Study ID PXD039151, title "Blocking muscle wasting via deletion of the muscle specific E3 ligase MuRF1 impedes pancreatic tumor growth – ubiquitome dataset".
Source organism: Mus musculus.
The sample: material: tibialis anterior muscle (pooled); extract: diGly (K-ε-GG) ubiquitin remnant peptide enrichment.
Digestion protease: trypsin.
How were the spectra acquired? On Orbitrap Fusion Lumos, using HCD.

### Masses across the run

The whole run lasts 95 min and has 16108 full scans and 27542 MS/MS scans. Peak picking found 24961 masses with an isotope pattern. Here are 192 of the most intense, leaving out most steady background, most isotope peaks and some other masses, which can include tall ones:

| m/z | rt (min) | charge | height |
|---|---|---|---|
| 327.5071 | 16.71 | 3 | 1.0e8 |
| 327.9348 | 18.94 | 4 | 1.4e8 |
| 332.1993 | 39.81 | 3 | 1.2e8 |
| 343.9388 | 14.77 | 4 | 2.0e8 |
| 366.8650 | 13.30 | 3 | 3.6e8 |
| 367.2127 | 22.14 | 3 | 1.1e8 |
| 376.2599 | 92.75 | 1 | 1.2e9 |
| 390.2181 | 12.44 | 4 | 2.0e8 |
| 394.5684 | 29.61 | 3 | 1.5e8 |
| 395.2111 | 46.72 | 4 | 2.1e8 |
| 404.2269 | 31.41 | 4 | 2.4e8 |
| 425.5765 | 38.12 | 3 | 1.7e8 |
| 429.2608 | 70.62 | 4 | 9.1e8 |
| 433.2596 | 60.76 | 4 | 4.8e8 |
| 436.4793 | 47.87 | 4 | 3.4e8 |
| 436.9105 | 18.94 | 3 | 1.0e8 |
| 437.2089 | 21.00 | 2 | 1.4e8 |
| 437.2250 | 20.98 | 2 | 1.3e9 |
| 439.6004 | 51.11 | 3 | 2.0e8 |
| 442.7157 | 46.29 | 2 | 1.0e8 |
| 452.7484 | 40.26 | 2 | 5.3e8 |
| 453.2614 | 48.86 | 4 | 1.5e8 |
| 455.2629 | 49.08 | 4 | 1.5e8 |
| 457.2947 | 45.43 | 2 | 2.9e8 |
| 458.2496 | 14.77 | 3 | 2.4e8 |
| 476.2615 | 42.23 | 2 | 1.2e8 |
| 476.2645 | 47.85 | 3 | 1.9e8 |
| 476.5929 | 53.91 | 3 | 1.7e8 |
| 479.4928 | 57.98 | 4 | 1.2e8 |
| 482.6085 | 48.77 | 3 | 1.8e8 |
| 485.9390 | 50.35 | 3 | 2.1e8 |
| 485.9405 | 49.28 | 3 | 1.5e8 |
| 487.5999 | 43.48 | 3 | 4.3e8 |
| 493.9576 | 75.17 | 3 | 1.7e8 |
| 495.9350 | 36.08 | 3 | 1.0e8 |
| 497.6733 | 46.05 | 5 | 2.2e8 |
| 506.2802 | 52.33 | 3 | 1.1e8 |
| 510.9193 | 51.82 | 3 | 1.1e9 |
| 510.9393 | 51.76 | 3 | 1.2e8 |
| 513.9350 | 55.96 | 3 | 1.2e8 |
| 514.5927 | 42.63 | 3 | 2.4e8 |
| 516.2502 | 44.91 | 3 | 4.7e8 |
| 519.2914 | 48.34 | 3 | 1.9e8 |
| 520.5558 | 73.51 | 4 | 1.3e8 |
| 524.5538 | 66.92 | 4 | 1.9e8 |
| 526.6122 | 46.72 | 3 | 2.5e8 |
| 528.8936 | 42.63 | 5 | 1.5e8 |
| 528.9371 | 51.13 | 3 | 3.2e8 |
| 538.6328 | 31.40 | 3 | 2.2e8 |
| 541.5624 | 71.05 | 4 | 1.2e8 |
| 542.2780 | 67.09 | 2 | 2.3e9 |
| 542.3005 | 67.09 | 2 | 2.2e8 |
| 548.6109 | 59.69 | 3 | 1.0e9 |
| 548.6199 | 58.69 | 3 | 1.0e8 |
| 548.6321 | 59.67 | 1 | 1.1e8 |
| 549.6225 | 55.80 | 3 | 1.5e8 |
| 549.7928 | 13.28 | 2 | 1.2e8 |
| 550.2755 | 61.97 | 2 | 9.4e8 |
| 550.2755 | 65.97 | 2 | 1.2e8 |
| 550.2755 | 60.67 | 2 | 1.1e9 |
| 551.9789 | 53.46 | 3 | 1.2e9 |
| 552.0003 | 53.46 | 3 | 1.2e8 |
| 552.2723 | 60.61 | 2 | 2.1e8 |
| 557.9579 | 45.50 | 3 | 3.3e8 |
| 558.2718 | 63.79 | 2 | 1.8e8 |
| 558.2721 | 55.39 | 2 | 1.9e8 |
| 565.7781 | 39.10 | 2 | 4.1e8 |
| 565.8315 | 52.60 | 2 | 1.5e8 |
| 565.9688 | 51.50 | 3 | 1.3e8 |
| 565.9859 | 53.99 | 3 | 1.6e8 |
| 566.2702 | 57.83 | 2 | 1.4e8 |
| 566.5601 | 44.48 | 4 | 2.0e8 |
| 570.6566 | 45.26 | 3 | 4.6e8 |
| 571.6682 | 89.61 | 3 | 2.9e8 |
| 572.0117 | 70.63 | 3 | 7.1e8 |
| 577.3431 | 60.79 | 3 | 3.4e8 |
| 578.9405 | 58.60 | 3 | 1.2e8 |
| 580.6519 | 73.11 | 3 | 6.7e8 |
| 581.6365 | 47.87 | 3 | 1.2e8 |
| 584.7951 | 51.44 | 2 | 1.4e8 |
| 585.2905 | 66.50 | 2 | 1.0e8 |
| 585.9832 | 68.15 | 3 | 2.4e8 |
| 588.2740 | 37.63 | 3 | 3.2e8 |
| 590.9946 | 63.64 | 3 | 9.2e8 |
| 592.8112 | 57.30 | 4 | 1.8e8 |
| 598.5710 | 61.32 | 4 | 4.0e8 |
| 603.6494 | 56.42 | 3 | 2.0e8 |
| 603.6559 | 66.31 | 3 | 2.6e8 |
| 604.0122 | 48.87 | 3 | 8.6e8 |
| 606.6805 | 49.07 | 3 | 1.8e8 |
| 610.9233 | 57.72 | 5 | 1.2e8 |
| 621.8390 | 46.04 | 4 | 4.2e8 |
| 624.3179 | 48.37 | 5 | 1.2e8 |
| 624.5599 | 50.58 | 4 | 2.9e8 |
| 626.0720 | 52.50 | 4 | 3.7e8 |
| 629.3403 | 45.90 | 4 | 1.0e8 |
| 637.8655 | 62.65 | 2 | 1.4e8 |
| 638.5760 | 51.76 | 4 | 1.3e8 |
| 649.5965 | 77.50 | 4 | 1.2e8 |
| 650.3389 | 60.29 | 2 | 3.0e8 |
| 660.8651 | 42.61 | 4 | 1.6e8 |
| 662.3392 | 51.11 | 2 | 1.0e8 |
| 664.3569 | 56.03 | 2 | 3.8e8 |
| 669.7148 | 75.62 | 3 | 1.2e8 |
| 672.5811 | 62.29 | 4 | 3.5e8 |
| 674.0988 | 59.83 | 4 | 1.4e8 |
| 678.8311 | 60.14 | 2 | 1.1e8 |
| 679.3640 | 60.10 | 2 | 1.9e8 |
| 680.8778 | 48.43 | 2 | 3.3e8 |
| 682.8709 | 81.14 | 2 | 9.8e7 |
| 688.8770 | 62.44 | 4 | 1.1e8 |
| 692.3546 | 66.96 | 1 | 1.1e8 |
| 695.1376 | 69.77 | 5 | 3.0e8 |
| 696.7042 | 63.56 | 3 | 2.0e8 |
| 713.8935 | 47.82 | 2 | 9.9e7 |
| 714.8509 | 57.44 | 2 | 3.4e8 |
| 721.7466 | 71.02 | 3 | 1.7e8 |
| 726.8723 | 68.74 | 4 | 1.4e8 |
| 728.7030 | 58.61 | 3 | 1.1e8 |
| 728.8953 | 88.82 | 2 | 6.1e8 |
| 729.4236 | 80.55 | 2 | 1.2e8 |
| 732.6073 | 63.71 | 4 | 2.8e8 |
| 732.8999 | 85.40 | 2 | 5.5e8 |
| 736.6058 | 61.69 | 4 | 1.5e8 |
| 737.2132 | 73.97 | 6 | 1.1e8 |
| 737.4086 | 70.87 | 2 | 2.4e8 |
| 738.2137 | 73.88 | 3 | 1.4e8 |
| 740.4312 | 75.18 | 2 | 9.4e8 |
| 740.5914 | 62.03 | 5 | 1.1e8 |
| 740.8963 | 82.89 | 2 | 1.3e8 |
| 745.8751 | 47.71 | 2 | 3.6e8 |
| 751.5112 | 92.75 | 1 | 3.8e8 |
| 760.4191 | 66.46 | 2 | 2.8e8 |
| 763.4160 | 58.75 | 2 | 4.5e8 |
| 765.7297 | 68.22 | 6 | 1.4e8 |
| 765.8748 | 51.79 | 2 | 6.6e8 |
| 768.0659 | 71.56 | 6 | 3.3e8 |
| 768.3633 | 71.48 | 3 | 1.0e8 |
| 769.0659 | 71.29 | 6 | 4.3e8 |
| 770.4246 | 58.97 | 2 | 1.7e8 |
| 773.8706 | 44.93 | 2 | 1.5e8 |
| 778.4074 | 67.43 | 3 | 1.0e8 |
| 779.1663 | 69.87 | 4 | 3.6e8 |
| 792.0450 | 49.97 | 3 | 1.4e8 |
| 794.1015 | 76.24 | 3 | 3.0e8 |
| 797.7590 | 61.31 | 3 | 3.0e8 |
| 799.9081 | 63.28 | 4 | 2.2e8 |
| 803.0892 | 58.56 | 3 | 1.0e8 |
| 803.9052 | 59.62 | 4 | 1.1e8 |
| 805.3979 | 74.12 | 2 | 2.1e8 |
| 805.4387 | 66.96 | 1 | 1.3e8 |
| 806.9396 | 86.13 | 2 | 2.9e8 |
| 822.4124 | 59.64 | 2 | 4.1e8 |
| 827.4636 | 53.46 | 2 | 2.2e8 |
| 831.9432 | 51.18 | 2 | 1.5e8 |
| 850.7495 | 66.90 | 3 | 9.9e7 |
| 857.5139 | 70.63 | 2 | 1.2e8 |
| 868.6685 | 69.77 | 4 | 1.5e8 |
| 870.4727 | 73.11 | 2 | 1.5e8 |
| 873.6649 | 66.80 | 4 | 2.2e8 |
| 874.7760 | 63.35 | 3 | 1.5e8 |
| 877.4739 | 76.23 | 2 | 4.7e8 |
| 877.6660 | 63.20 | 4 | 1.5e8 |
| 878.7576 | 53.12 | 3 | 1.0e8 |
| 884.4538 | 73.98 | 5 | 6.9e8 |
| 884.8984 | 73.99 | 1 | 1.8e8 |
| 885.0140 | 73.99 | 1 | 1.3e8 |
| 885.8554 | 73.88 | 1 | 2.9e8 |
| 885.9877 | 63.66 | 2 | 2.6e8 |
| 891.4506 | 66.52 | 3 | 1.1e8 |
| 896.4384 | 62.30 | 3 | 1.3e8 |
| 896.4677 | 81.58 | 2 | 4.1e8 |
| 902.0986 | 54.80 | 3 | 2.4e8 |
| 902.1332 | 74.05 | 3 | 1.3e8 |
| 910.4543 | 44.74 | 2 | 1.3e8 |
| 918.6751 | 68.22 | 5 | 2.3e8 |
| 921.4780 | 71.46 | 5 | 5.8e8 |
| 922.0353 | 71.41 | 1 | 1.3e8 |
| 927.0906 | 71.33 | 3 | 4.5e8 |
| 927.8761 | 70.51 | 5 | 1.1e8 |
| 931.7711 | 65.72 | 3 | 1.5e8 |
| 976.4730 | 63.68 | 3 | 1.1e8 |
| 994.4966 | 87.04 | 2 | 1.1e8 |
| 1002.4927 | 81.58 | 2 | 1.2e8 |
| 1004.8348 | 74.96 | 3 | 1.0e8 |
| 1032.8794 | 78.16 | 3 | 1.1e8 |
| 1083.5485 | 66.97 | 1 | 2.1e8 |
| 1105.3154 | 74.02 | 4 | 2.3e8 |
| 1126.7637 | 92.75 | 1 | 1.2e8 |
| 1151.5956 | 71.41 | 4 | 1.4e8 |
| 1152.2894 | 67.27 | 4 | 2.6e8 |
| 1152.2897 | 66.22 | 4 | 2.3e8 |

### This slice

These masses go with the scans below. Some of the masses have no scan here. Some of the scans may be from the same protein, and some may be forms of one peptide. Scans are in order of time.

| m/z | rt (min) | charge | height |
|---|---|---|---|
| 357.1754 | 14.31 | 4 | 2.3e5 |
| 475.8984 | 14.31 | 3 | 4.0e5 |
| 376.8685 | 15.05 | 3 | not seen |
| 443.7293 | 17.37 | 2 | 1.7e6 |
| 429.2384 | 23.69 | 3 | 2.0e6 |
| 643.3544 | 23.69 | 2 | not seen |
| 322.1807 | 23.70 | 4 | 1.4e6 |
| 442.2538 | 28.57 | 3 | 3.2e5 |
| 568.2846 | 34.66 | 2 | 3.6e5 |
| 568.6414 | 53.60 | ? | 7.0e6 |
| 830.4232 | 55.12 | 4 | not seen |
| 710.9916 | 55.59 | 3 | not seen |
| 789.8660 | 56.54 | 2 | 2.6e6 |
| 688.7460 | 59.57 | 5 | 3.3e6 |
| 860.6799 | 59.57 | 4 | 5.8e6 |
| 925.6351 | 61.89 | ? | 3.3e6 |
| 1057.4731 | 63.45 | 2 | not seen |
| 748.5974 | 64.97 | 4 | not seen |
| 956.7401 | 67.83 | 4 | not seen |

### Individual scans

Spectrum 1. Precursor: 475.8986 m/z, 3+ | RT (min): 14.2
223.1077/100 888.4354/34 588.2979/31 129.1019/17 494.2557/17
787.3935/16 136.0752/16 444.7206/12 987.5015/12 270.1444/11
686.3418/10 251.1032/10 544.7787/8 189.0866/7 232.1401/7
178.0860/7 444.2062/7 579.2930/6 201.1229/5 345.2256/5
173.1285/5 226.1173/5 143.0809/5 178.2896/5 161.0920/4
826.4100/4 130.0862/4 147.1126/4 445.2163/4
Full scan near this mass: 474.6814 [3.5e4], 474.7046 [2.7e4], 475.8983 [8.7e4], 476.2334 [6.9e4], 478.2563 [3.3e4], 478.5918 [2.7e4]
Interpretation: SYSTVTTK(gg)C(cam)HK
Confidence: 99%
From: Titin (Ttn, A2ASS6)
Annotation:
129.10 y1-H2O
130.09 y1-NH3
136.08 immonium Y
147.11 y1
161.09 internal ST-CO
173.13 internal TV-CO
189.09 internal ST
201.12 internal TV
223.11 a2
251.10 b2
444.21 y3
444.72 y6++
494.26 y7++
544.78 y8++
579.29 y9-H2O++
588.30 y9++
686.34 y4
787.39 y5
888.44 y6
987.50 y7

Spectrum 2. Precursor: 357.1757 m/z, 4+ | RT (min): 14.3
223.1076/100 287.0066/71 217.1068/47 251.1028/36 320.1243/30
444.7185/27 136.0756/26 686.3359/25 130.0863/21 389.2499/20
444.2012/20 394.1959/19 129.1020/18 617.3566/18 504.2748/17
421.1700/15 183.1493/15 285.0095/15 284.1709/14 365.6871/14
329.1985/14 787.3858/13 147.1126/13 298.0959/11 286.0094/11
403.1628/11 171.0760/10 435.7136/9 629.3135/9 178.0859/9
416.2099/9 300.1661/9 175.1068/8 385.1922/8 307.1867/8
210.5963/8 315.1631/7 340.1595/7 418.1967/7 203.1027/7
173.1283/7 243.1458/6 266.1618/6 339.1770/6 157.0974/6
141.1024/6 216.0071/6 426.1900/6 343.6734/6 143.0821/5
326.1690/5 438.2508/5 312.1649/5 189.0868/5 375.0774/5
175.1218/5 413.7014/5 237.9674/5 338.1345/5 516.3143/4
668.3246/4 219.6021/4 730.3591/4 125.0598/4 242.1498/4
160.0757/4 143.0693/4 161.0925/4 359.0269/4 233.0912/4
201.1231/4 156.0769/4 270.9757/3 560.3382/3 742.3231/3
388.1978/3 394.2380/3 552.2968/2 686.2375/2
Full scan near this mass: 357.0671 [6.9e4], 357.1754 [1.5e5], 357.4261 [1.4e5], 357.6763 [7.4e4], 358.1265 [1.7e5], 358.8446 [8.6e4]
Same neutral mass as scan 1, at another charge and at about the same time. Shared peaks include scan 1's b2, y1, y3, y4, y5 and y6++.
Interpretation: SYSTVTTK(gg)C(cam)HK
Confidence: 99%
From: Titin (Ttn, A2ASS6)
Annotation:
129.10 y1-H2O
130.09 y1-NH3
136.08 immonium Y
147.11 y1
161.09 internal ST-CO
171.08 internal ST-H2O
173.13 internal TV-CO
175.11 internal TT-CO
189.09 internal ST
201.12 internal TV
203.10 internal TT
223.11 a2
233.09 b2-H2O
251.10 b2
266.16 y2-H2O
284.17 y2
298.10 internal C(cam)H
320.12 b3-H2O
338.13 b3
343.67 y4++
385.19 y5-H2O++
394.20 y5++
421.17 b4-H2O
426.19 y3-H2O
435.71 y6-H2O++
444.20 y3
444.72 y6++
668.32 y4-H2O
686.34 y4
787.39 y5

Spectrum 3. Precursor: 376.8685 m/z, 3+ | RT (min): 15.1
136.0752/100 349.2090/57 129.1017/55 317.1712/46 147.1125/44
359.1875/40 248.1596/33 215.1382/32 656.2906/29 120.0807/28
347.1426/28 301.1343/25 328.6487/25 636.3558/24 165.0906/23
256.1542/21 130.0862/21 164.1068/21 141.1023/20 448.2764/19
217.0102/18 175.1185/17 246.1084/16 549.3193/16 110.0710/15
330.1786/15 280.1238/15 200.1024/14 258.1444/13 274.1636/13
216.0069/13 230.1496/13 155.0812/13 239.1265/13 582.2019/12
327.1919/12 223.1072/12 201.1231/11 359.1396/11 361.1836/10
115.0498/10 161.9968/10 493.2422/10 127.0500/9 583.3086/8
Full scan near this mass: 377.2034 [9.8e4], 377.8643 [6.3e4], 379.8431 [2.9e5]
Interpretation: K(gg)SYSTVTTK
Confidence: 99%
From: Titin (Ttn, A2ASS6)
Annotation:
129.10 y1-H2O
130.09 y1-NH3
136.08 immonium Y
147.11 y1
230.15 y2-H2O
248.16 y2
330.18 b2
349.21 y3
448.28 y4
493.24 b3
549.32 y5
636.36 y6

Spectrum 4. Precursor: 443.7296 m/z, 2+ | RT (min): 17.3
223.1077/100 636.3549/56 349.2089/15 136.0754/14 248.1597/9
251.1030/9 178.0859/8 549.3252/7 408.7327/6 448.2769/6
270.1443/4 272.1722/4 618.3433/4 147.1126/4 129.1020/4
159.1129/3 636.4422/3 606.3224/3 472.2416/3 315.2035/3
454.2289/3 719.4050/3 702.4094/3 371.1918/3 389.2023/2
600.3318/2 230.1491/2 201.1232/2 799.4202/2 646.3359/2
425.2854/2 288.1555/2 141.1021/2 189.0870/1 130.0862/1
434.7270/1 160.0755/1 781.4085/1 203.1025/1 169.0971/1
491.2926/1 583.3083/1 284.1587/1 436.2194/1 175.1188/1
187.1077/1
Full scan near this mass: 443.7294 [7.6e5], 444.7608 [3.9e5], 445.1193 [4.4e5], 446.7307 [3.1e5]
Relative to scan 3, this peptide measures about 242.14 Da lighter. Recurring here: that scan's y1, y2, y3, y4, y5 and y6. Moved by the same mass: that scan's b3 to 251.10 (b2 here).
Interpretation: SYSTVTTK
Confidence: 99%
From: Titin (Ttn, A2ASS6)
Annotation:
129.10 y1-H2O
130.09 y1-NH3
136.08 immonium Y
147.11 y1
189.09 internal ST
201.12 internal TV
203.10 internal TT
223.11 a2
230.15 y2-H2O
248.16 y2
251.10 b2
270.14 internal STV-H2O
288.16 internal STV
349.21 y3
389.20 internal STVT
434.73 precursor-H2O++
448.28 y4
549.33 y5
618.34 y6-H2O
636.35 y6
781.41 y7-H2O
799.42 y7

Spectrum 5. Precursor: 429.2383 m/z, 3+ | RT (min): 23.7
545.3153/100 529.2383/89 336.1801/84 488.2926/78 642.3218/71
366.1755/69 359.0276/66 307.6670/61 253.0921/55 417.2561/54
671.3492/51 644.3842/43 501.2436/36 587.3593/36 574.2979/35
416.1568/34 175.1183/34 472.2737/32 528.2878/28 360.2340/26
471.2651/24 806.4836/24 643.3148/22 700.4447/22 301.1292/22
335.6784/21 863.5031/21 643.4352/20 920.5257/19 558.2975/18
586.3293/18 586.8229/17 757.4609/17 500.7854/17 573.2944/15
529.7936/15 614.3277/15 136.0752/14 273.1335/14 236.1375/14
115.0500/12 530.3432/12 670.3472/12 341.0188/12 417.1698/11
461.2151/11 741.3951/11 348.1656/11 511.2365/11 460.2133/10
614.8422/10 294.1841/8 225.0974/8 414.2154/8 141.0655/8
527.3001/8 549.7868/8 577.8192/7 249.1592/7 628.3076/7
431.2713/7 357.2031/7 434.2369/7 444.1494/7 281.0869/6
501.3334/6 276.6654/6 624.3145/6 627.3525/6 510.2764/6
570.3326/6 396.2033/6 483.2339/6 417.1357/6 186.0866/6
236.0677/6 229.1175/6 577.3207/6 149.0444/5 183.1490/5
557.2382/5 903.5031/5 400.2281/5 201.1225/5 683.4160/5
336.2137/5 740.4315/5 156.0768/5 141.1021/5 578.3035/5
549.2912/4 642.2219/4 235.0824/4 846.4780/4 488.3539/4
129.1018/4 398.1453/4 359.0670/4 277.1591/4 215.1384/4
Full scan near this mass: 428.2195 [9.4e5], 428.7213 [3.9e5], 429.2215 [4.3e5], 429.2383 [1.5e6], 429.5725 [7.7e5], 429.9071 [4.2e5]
Interpretation: IDHYIVQK(gg)R
Confidence: 99%
From: Titin (Ttn, A2ASS6)
Annotation:
136.08 immonium Y
175.12 y1
201.12 a2
229.12 b2
348.17 b3-H2O
366.18 b3
400.23 y2-NH3
414.22 internal HYI
416.16 internal DHY
417.26 y2
501.24 a4
527.30 y3-H2O
528.29 y3-NH3
529.24 b4
545.32 y3
578.30 y8-NH3++
614.33 a5
624.31 b5-H2O
627.35 y4-NH3
642.32 b5
644.38 y4
740.43 y5-NH3
741.40 b6
757.46 y5
903.50 y6-NH3
920.53 y6

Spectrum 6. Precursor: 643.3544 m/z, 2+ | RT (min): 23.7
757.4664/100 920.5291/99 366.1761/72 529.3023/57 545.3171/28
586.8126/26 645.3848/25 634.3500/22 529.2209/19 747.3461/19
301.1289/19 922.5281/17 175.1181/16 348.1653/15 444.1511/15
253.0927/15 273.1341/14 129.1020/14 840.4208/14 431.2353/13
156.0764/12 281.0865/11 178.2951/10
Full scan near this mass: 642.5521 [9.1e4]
Same neutral mass as scan 5, at another charge and at about the same time. The peaks in common include scan 5's b3, y1, y3, y5 and y6.
Interpretation: IDHYIVQK(gg)R
Confidence: 99%
From: Titin (Ttn, A2ASS6)
Annotation:
175.12 y1
253.09 internal DH
273.13 internal HY-CO
301.13 internal HY
348.17 b3-H2O
366.18 b3
529.30 y7++
545.32 y3
586.81 y8++
634.35 precursor-H2O++
757.47 y5
920.53 y6

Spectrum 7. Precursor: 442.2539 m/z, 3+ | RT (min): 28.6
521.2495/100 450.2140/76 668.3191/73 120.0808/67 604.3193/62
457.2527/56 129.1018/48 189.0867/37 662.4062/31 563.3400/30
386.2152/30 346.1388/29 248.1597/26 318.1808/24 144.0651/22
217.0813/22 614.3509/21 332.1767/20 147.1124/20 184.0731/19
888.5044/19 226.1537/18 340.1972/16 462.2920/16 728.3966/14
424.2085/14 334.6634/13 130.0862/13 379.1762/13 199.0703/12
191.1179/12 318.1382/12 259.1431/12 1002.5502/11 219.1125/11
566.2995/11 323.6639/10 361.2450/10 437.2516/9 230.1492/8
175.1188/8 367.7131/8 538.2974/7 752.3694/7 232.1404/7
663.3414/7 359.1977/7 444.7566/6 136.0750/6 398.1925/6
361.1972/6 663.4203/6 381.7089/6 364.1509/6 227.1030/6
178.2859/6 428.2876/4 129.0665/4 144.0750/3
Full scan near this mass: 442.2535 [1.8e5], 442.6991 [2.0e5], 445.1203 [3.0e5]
Interpretation: PPKNPEVTTITK
Confidence: 99%
From: Titin (Ttn, A2ASS6)
Annotation:
129.10 y1-H2O
130.09 y1-NH3
147.11 y1
230.15 y2-H2O
248.16 y2
259.14 b5-NH3++
323.66 b6-NH3++
332.18 b6++
340.20 internal PKN
361.25 y3
381.71 b7++
437.25 b4
444.76 y8++
462.29 y4
563.34 y5
614.35 y11++
662.41 y6
663.34 b6
888.50 y8
1002.55 y9

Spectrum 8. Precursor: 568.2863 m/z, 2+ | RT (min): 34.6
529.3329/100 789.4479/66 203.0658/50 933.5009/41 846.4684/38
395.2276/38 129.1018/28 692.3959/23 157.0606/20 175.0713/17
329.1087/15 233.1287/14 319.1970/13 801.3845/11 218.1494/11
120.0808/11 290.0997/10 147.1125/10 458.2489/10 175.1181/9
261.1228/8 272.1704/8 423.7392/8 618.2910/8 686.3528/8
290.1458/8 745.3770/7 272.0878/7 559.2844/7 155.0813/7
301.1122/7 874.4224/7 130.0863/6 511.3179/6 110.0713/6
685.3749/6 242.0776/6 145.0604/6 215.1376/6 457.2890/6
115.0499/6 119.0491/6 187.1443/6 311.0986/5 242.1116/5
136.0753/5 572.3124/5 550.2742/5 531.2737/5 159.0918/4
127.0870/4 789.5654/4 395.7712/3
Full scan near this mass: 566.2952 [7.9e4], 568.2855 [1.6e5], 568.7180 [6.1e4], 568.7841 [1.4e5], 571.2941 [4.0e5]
Interpretation: SDSGPYPLTAK
Confidence: 99%
From: Titin (Ttn, A2ASS6)
Annotation:
127.09 internal GP-CO
129.10 y1-H2O
130.09 y1-NH3
136.08 immonium Y
145.06 internal SG
147.11 y1
155.08 internal GP
175.07 a2
187.14 internal LT-CO
203.07 b2
215.14 internal LT
218.15 y2
233.13 internal PY-CO
242.11 internal SGP
261.12 internal PY
272.09 b3-H2O
290.10 b3
319.20 y3
329.11 b4-H2O
395.23 y7++
423.74 y8++
458.25 y9-H2O++
511.32 y5-H2O
529.33 y5
692.40 y6
789.45 y7
846.47 y8
933.50 y9

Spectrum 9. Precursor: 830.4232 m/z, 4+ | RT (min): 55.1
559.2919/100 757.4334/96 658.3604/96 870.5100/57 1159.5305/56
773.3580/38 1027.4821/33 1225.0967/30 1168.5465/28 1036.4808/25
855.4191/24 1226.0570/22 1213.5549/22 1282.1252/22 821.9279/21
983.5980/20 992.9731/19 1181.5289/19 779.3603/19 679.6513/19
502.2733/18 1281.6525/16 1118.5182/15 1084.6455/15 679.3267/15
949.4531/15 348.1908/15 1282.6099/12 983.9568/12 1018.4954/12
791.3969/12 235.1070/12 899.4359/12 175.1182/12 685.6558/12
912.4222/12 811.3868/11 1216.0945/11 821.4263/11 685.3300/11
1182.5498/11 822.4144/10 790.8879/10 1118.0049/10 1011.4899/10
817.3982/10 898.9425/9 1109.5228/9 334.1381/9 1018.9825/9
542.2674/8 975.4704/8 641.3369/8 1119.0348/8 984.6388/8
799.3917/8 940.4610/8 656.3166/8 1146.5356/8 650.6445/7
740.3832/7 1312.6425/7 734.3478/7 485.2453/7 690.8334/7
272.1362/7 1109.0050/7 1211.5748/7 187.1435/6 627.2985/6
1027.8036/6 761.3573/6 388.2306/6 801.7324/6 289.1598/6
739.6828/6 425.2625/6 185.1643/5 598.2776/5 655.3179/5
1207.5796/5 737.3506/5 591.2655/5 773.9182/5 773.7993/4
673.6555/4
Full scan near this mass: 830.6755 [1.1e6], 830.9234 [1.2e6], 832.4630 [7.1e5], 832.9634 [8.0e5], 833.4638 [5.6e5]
Interpretation: WAREHGESLDKASIESTSSYTLLVVGNVNR
Confidence: 99%
From: Titin (Ttn, A2ASS6)
Annotation:
175.12 y1
272.14 b4++
289.16 y2
388.23 y3
485.25 y4-NH3
502.27 y4
542.27 y5-NH3
559.29 y5
591.27 b10++
641.34 y6-NH3
655.32 b11++
658.36 y6
690.83 b12++
734.35 b13++
737.35 b6
757.43 y7
779.36 b21+++
790.89 b14++
791.40 b14++ isotope
855.42 b15++
870.51 y8
898.94 b16++
940.46 b17-H2O++
949.45 b17++
983.60 y9
983.96 b18-H2O++
992.97 b18++
1027.48 b19-H2O++
1036.48 b19++
1084.65 y10
1109.01 b20-H2O++
1109.52 b20-NH3++
1118.00 b20++
1159.53 b21-H2O++
1168.55 b21++
1181.53 b10
1216.09 b22-H2O++
1225.10 b22++

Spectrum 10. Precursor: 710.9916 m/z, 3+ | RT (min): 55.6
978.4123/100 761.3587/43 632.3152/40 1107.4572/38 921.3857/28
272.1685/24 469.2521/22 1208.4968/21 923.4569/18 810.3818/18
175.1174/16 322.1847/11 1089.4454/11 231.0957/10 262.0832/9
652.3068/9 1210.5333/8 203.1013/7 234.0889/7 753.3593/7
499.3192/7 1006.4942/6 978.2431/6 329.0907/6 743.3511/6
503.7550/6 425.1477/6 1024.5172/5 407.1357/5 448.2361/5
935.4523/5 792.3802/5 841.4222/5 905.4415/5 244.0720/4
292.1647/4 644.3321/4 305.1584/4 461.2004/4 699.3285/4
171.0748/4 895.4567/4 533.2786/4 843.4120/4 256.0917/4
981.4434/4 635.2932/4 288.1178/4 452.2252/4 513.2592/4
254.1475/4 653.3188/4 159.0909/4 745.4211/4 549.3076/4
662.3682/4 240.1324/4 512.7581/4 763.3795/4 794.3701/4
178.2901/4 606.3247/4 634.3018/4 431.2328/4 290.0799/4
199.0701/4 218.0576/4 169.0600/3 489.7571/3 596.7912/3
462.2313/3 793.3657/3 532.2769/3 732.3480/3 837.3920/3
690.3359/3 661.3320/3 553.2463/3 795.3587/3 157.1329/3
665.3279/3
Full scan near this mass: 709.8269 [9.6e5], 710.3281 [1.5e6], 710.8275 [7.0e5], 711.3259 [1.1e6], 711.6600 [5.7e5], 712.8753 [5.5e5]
Interpretation: C(cam)TYKVTGLTEGC(cam)EYFFR
Confidence: 99%
From: Titin (Ttn, A2ASS6)
Annotation:
175.12 y1
203.10 internal TE-CO
218.06 internal GC(cam)
231.10 internal TE
234.09 a2
244.07 b2-H2O
262.08 b2
288.12 internal TEG
290.08 internal C(cam)E
292.16 internal YK
305.16 y2-NH3
322.18 y2
407.14 b3-H2O
425.15 b3
452.23 y3-NH3
461.20 y6++
462.23 b8++
469.25 y3
503.76 b9-H2O++
512.76 b9++
513.26 b9++ isotope
553.25 b4
596.79 b11-H2O++
632.32 y4
634.30 b5-H2O
635.29 b5-NH3
652.31 b5
743.35 y5-H2O
753.36 b6
761.36 y5
792.38 b7-H2O
793.37 b7-NH3
810.38 b7
905.44 b8-H2O
921.39 y6
923.46 b8
935.45 y15++
978.41 y7
1006.49 b9-H2O
1024.52 b9
1089.45 y8-H2O
1107.46 y8
1208.50 y9

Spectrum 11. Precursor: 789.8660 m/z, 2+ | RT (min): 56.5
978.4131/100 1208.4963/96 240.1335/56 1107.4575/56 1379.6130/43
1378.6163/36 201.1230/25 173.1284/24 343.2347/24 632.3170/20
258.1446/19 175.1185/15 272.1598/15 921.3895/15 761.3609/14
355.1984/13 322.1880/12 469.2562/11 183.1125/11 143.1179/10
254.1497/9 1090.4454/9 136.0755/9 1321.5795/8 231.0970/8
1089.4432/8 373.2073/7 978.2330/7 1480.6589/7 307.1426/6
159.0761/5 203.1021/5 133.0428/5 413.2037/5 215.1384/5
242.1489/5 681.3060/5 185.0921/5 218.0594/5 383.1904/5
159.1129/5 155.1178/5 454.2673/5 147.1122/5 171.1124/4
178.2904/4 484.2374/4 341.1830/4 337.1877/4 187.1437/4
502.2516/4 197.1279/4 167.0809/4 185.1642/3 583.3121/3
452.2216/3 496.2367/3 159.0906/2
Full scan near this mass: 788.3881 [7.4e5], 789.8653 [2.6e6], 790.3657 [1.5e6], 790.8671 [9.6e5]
Relative to scan 10, the neutral mass is about 552.24 Da lighter. The peaks in common include that scan's y2, y3, y4, y5, y6, y7, y8 and y9. Shifted by that mass: scan 10's b6 to 201.12 (b2 here), b7 to 258.14 (b3 here).
Interpretation: VTGLTEGC(cam)EYFFR
Confidence: 99%
From: Titin (Ttn, A2ASS6)
Annotation:
133.04 immonium C(cam)
136.08 immonium Y
143.12 internal GL-CO
159.08 internal TG
171.11 internal GL
173.13 a2
175.12 y1
183.11 b2-H2O
187.14 internal LT-CO
197.13 internal LT-H2O
201.12 b2
203.10 internal TE-CO
215.14 internal LT
218.06 internal GC(cam)
231.10 internal TE
240.13 b3-H2O
254.15 internal TGL-H2O
258.14 b3
272.16 internal TGL
322.19 y2
373.21 internal TGLT
454.27 b5-H2O
469.26 y3
583.31 b6-H2O
632.32 y4
761.36 y5
921.39 y6
978.41 y7
1089.44 y8-H2O
1090.45 y8-H2O isotope
1107.46 y8
1208.50 y9
1321.58 y10
1378.62 y11
1379.61 y11 isotope

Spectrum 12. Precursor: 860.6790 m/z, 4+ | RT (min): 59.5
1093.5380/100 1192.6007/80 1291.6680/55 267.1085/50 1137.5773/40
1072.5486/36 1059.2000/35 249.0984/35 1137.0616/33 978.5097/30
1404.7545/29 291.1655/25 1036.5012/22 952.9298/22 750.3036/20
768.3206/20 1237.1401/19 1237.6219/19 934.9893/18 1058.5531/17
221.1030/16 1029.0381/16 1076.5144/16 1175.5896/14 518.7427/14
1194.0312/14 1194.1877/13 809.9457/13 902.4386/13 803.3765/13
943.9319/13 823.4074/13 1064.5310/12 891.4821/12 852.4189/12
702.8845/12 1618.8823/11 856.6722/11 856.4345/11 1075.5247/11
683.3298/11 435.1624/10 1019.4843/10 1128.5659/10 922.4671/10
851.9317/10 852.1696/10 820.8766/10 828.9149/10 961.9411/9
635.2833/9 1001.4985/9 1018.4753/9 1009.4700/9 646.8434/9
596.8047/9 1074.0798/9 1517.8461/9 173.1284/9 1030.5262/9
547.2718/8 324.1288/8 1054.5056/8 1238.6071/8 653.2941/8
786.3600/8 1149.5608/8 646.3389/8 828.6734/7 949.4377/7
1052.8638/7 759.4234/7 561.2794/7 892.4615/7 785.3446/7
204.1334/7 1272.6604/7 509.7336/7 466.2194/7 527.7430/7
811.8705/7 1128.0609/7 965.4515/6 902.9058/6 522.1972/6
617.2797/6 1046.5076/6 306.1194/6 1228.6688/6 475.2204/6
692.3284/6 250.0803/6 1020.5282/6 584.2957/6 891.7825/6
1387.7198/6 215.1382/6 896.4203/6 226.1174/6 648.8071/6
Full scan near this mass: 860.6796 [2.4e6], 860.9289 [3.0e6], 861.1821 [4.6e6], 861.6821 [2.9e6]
Interpretation: EHGESLDKASIESTSSYTLLVVGNVNRFDSGK
Confidence: 99%
From: Titin (Ttn, A2ASS6)
Annotation:
204.13 y2
215.14 internal TL
249.10 b2-H2O
267.11 b2
291.17 y3
306.12 b3-H2O
324.13 b3
435.16 b4-H2O
475.22 b9-H2O++
518.74 b10-H2O++
522.20 b5-H2O
527.74 b10++
547.27 y10++
584.30 b11++
596.80 y11++
635.28 b6-H2O
646.34 y12++
646.84 y12++ isotope
648.81 b12++
653.29 b6
683.33 b13-H2O++
692.33 b13++
702.88 y13++
750.30 b7-H2O
759.42 y14++
768.32 b7
786.36 b15++
809.95 y15++
820.88 b16-H2O++
823.41 y7
856.43 precursor-NH3++++
891.48 y16++
896.42 b8
902.91 b17-NH3++
922.47 y8
934.99 y17++
949.44 b9-H2O
952.93 b18-H2O++
961.94 b18++
978.51 y18++
1009.47 b19-H2O++
1018.48 b19++
1019.48 y9-NH3
1020.53 y19-NH3++
1029.04 y19++
1036.50 y9
1058.55 y30+++
1072.55 y20++
1075.52 y10-H2O
1076.51 y10-NH3
1093.54 y10
1128.06 y21-H2O++
1128.57 y21-NH3++
1137.06 y21++
1149.56 b11-H2O
1175.59 y11-NH3
1192.60 y11
1237.14 y23++
1272.66 y24++
1291.67 y12
1387.72 y13-NH3
1404.75 y13
1517.85 y14
1618.88 y15

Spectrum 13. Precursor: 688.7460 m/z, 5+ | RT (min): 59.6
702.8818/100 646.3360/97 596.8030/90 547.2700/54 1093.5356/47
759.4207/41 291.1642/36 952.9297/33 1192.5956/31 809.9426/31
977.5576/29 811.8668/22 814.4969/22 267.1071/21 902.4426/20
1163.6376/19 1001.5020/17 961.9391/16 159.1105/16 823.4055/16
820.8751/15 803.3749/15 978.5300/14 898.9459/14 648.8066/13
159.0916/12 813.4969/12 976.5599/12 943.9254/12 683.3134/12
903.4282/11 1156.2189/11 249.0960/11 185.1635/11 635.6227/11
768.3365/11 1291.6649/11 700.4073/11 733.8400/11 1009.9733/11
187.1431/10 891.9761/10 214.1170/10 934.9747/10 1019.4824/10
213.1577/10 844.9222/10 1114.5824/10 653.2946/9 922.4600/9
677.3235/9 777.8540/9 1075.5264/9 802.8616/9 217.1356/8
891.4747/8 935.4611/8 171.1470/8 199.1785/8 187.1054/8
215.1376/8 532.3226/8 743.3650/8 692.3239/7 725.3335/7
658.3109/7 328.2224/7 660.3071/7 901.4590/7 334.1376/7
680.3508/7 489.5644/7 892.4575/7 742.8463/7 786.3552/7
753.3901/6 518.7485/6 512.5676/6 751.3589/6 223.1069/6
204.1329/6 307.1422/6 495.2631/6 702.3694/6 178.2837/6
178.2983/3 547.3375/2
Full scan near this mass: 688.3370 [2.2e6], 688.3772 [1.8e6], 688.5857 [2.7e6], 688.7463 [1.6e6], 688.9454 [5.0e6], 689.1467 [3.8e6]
The same neutral mass as scan 12, at another charge and at about the same time. The peaks in common include that scan's y11++, y12, y12++, y13++, y14++, y15++, y16++ and y17++.
Interpretation: EHGESLDKASIESTSSYTLLVVGNVNRFDSGK
Confidence: 99%
From: Titin (Ttn, A2ASS6)
Annotation:
185.16 internal LV-CO
187.11 y2-NH3
187.14 internal TL-CO
204.13 y2
213.16 internal LV
214.12 internal NV
215.14 internal TL
249.10 b2-H2O
267.11 b2
291.16 y3
328.22 internal TLL
547.27 y10++
596.80 y11++
646.34 y12++
648.81 b12++
653.29 b6
683.31 b13-H2O++
692.32 b13++
702.88 y13++
733.84 b14-H2O++
742.85 b14++
759.42 y14++
777.85 b15-NH3++
786.36 b15++
809.94 y15++
820.88 b16-H2O++
823.41 y7
891.47 y16++
891.98 y16++ isotope
922.46 y8
934.97 y17++
952.93 b18-H2O++
961.94 b18++
1009.97 b19-NH3++
1019.48 y9-NH3
1075.53 y10-H2O
1093.54 y10
1192.60 y11
1291.66 y12

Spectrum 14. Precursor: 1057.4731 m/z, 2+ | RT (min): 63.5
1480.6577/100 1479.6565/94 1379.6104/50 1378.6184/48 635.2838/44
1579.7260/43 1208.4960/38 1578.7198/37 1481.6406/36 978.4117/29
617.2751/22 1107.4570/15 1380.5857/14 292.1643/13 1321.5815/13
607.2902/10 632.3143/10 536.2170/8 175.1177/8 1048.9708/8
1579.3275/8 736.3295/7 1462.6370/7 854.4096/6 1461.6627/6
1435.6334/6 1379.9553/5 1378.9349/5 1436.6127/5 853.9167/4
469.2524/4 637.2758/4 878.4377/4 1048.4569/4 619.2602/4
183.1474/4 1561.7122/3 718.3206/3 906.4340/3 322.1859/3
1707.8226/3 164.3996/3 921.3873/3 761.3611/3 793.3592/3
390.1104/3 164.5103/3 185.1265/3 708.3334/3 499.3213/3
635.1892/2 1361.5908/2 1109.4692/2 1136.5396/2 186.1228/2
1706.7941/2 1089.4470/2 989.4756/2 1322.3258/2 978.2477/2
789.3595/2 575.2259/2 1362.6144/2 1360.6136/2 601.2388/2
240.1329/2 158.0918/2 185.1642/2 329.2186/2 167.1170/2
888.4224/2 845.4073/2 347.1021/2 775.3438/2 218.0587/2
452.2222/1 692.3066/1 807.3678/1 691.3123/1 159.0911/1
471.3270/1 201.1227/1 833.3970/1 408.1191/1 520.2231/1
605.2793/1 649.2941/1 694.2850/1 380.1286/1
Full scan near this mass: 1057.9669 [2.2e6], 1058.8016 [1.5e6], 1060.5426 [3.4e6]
Relative to scan 10, this peptide measures about 17.02 Da lighter. Shared peaks include scan 10's y2, y3, y4, y5, y6, y7, y8 and y9. Shifted by that mass: scan 10's b3 to 408.12, b4 to 536.22, b5 to 635.28, b6 to 736.33, b7 to 793.36.
Interpretation: C(pyrocam)TYKVTGLTEGC(cam)EYFFR
Confidence: 70%
Other possibilities: something unlisted (30%)
From: Titin (Ttn, A2ASS6), if the peptide is right
Annotation:
158.09 y1-NH3
175.12 y1
201.12 internal VT
218.06 internal GC(cam)
292.16 internal YK
322.19 y2
329.22 internal KVT
347.10 internal EGC(cam)
380.13 a3
390.11 b3-H2O
408.12 b3
452.22 y3-NH3
469.25 y3
536.22 b4
607.29 a5
617.28 b5-H2O
632.31 y4
635.28 b5
708.33 a6
718.32 b6-H2O
736.33 b6
761.36 y5
775.34 b7-H2O
793.36 b7
845.41 y14-NH3++
853.92 y14++
878.44 a8
888.42 b8-H2O
906.43 b8
921.39 y6
978.41 y7
989.48 b9-H2O
1048.46 precursor-H2O++
1048.97 precursor-NH3++
1089.45 y8-H2O
1107.46 y8
1136.54 b10
1208.50 y9
1321.58 y10
1360.61 y11-H2O
1361.59 y11-NH3
1378.62 y11
1379.61 y11 isotope
1461.66 y12-H2O
1462.64 y12-NH3
1479.66 y12
1480.66 y12 isotope
1561.71 y13-NH3
1578.72 y13
1579.73 y13 isotope
1706.79 y14

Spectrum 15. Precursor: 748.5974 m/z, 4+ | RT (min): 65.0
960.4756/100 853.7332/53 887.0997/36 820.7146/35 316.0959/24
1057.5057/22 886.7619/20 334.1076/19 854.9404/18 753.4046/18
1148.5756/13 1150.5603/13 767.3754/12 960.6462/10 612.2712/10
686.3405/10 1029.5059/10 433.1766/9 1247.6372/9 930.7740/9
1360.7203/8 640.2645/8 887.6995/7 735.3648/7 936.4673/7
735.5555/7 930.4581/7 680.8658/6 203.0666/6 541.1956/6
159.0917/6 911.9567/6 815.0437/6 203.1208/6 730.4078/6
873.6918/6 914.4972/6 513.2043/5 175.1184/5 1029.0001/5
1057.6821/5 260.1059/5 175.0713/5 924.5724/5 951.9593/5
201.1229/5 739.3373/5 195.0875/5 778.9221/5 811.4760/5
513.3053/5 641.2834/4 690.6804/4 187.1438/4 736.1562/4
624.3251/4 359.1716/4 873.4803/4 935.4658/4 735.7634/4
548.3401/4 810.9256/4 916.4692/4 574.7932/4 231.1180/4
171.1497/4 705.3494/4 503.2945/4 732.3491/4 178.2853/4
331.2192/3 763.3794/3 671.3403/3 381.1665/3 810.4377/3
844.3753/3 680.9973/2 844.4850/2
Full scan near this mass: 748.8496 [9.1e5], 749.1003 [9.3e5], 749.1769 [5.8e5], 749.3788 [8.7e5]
Interpretation: DSMVVC(cam)WGHPDSDGGSEIINYIVERR
Confidence: 99%
From: Titin (Ttn, A2ASS6)
Annotation:
159.09 immonium W
175.07 a2
175.12 y1
195.09 internal GH
203.07 b2
203.12 internal MV-CO
231.12 internal MV
260.11 internal VC(cam)
316.10 b3-H2O
331.22 y2
334.11 b3
381.17 internal WGH
433.18 b4
541.20 internal C(cam)WGH
686.34 y18+++
705.35 y19+++
753.40 y13++
767.38 y20+++
810.93 y14++
820.71 y21+++
853.73 y22+++
886.76 y23+++
887.10 y23+++ isotope
911.96 y16++
930.46 y24+++
951.96 y17-NH3++
960.48 y17++
1029.00 y18++
1029.51 y18++ isotope
1057.51 y19++
1150.56 y20++

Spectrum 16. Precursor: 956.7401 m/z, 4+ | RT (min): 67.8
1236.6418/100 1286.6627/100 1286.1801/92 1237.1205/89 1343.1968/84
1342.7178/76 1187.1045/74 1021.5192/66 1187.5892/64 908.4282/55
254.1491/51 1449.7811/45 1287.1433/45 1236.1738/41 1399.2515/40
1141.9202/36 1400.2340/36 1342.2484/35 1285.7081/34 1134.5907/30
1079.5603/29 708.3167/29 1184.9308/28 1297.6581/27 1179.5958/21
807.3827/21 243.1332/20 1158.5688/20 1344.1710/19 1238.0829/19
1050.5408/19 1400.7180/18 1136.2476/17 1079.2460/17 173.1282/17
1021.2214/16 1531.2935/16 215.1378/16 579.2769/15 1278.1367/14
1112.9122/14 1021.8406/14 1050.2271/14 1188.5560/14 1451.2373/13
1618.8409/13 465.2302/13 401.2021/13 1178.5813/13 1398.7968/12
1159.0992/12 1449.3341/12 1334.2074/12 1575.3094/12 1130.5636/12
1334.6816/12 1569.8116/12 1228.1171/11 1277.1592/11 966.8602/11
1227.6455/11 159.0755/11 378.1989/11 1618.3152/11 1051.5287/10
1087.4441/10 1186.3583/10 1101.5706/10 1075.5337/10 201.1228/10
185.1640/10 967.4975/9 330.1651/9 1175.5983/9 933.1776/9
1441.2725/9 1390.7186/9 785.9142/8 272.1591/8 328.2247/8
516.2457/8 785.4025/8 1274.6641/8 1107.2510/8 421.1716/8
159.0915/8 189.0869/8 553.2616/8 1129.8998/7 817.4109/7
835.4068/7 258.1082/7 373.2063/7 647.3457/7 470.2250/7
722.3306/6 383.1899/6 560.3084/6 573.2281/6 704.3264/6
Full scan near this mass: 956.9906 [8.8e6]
Interpretation: ASIESTSSYTLLVVGN(deam)VNRFDSGKYILTVENSSGSK
Confidence: 75%
Other possibilities: ASIESTSSYTLLVVGNVN(deam)RFDSGKYILTVENSSGSK (20%)
Localization is not certain.
From: Titin (Ttn, A2ASS6)
Annotation for the first candidate:
159.08 b2
173.13 internal SI-CO
189.09 internal ST
201.12 internal SI
215.14 internal TL
243.13 internal IE
254.15 b3-H2O
272.16 b3
328.22 internal TLL
330.17 internal SIE
373.21 a4
378.20 y4
383.19 b4-H2O
401.20 b4
465.23 y5
470.23 b5-H2O
579.28 y6
708.32 y7
785.40 y15++
807.38 y8
908.43 y9
933.18 y26+++
966.86 y27+++
1021.52 y10
1050.23 y29+++
1051.53 y19++
1112.91 y31+++
1134.59 y11
1141.92 y32+++
1158.57 y21++
1178.58 b33+++
1184.93 y33+++
1187.10 y22++
1228.12 y23-NH3++
1236.64 y23++
1277.16 y24-H2O++
1286.18 y24++
1297.66 y12
1334.21 y25-NH3++
1334.68 b13-H2O
1342.72 y25++
1390.72 y26-NH3++
1399.25 y26++
1441.27 y27-NH3++
1449.78 y27++
1531.29 y28++
1569.81 y15
1618.32 y30++

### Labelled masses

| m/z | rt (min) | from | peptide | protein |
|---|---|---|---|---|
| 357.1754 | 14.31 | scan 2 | SYSTVTTK(gg)C(cam)HK | Ttn |
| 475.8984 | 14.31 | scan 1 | SYSTVTTK(gg)C(cam)HK | Ttn |
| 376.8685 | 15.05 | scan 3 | K(gg)SYSTVTTK | Ttn |
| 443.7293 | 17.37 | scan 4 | SYSTVTTK | Ttn |
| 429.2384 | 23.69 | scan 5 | IDHYIVQK(gg)R | Ttn |
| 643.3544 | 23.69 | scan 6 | IDHYIVQK(gg)R | Ttn |
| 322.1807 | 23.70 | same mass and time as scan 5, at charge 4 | IDHYIVQK(gg)R | Ttn |
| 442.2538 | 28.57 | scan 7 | PPKNPEVTTITK | Ttn |
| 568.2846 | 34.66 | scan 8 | SDSGPYPLTAK | Ttn |
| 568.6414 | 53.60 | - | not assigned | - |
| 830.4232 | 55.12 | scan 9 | WAREHGESLDKASIESTSSYTLLVVGNVNR | Ttn |
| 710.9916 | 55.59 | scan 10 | C(cam)TYKVTGLTEGC(cam)EYFFR | Ttn |
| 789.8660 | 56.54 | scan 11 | VTGLTEGC(cam)EYFFR | Ttn |
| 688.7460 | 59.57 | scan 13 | EHGESLDKASIESTSSYTLLVVGNVNRFDSGK | Ttn |
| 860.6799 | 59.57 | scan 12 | EHGESLDKASIESTSSYTLLVVGNVNRFDSGK | Ttn |
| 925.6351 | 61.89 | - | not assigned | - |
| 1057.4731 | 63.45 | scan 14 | C(pyrocam)TYKVTGLTEGC(cam)EYFFR (uncertain) | Ttn, if the peptide is right |
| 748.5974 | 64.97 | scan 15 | DSMVVC(cam)WGHPDSDGGSEIINYIVERR | Ttn |
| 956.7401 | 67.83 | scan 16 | ASIESTSSYTLLVVGN(deam)VNRFDSGKYILTVENSSGSK (site uncertain) | Ttn |

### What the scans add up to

- Scans 1, 2, 3, 4, 5, 6, 7, 8, 9, 10, 11, 12, 13, 15 and 16: 12 peptides of Titin (Ttn, A2ASS6). These scans cover residues 22701-22729, 22920-22930, 23376-23384, 23446-23483 and 23683-23729 of its 35213 residues. Scan 14 may belong here too.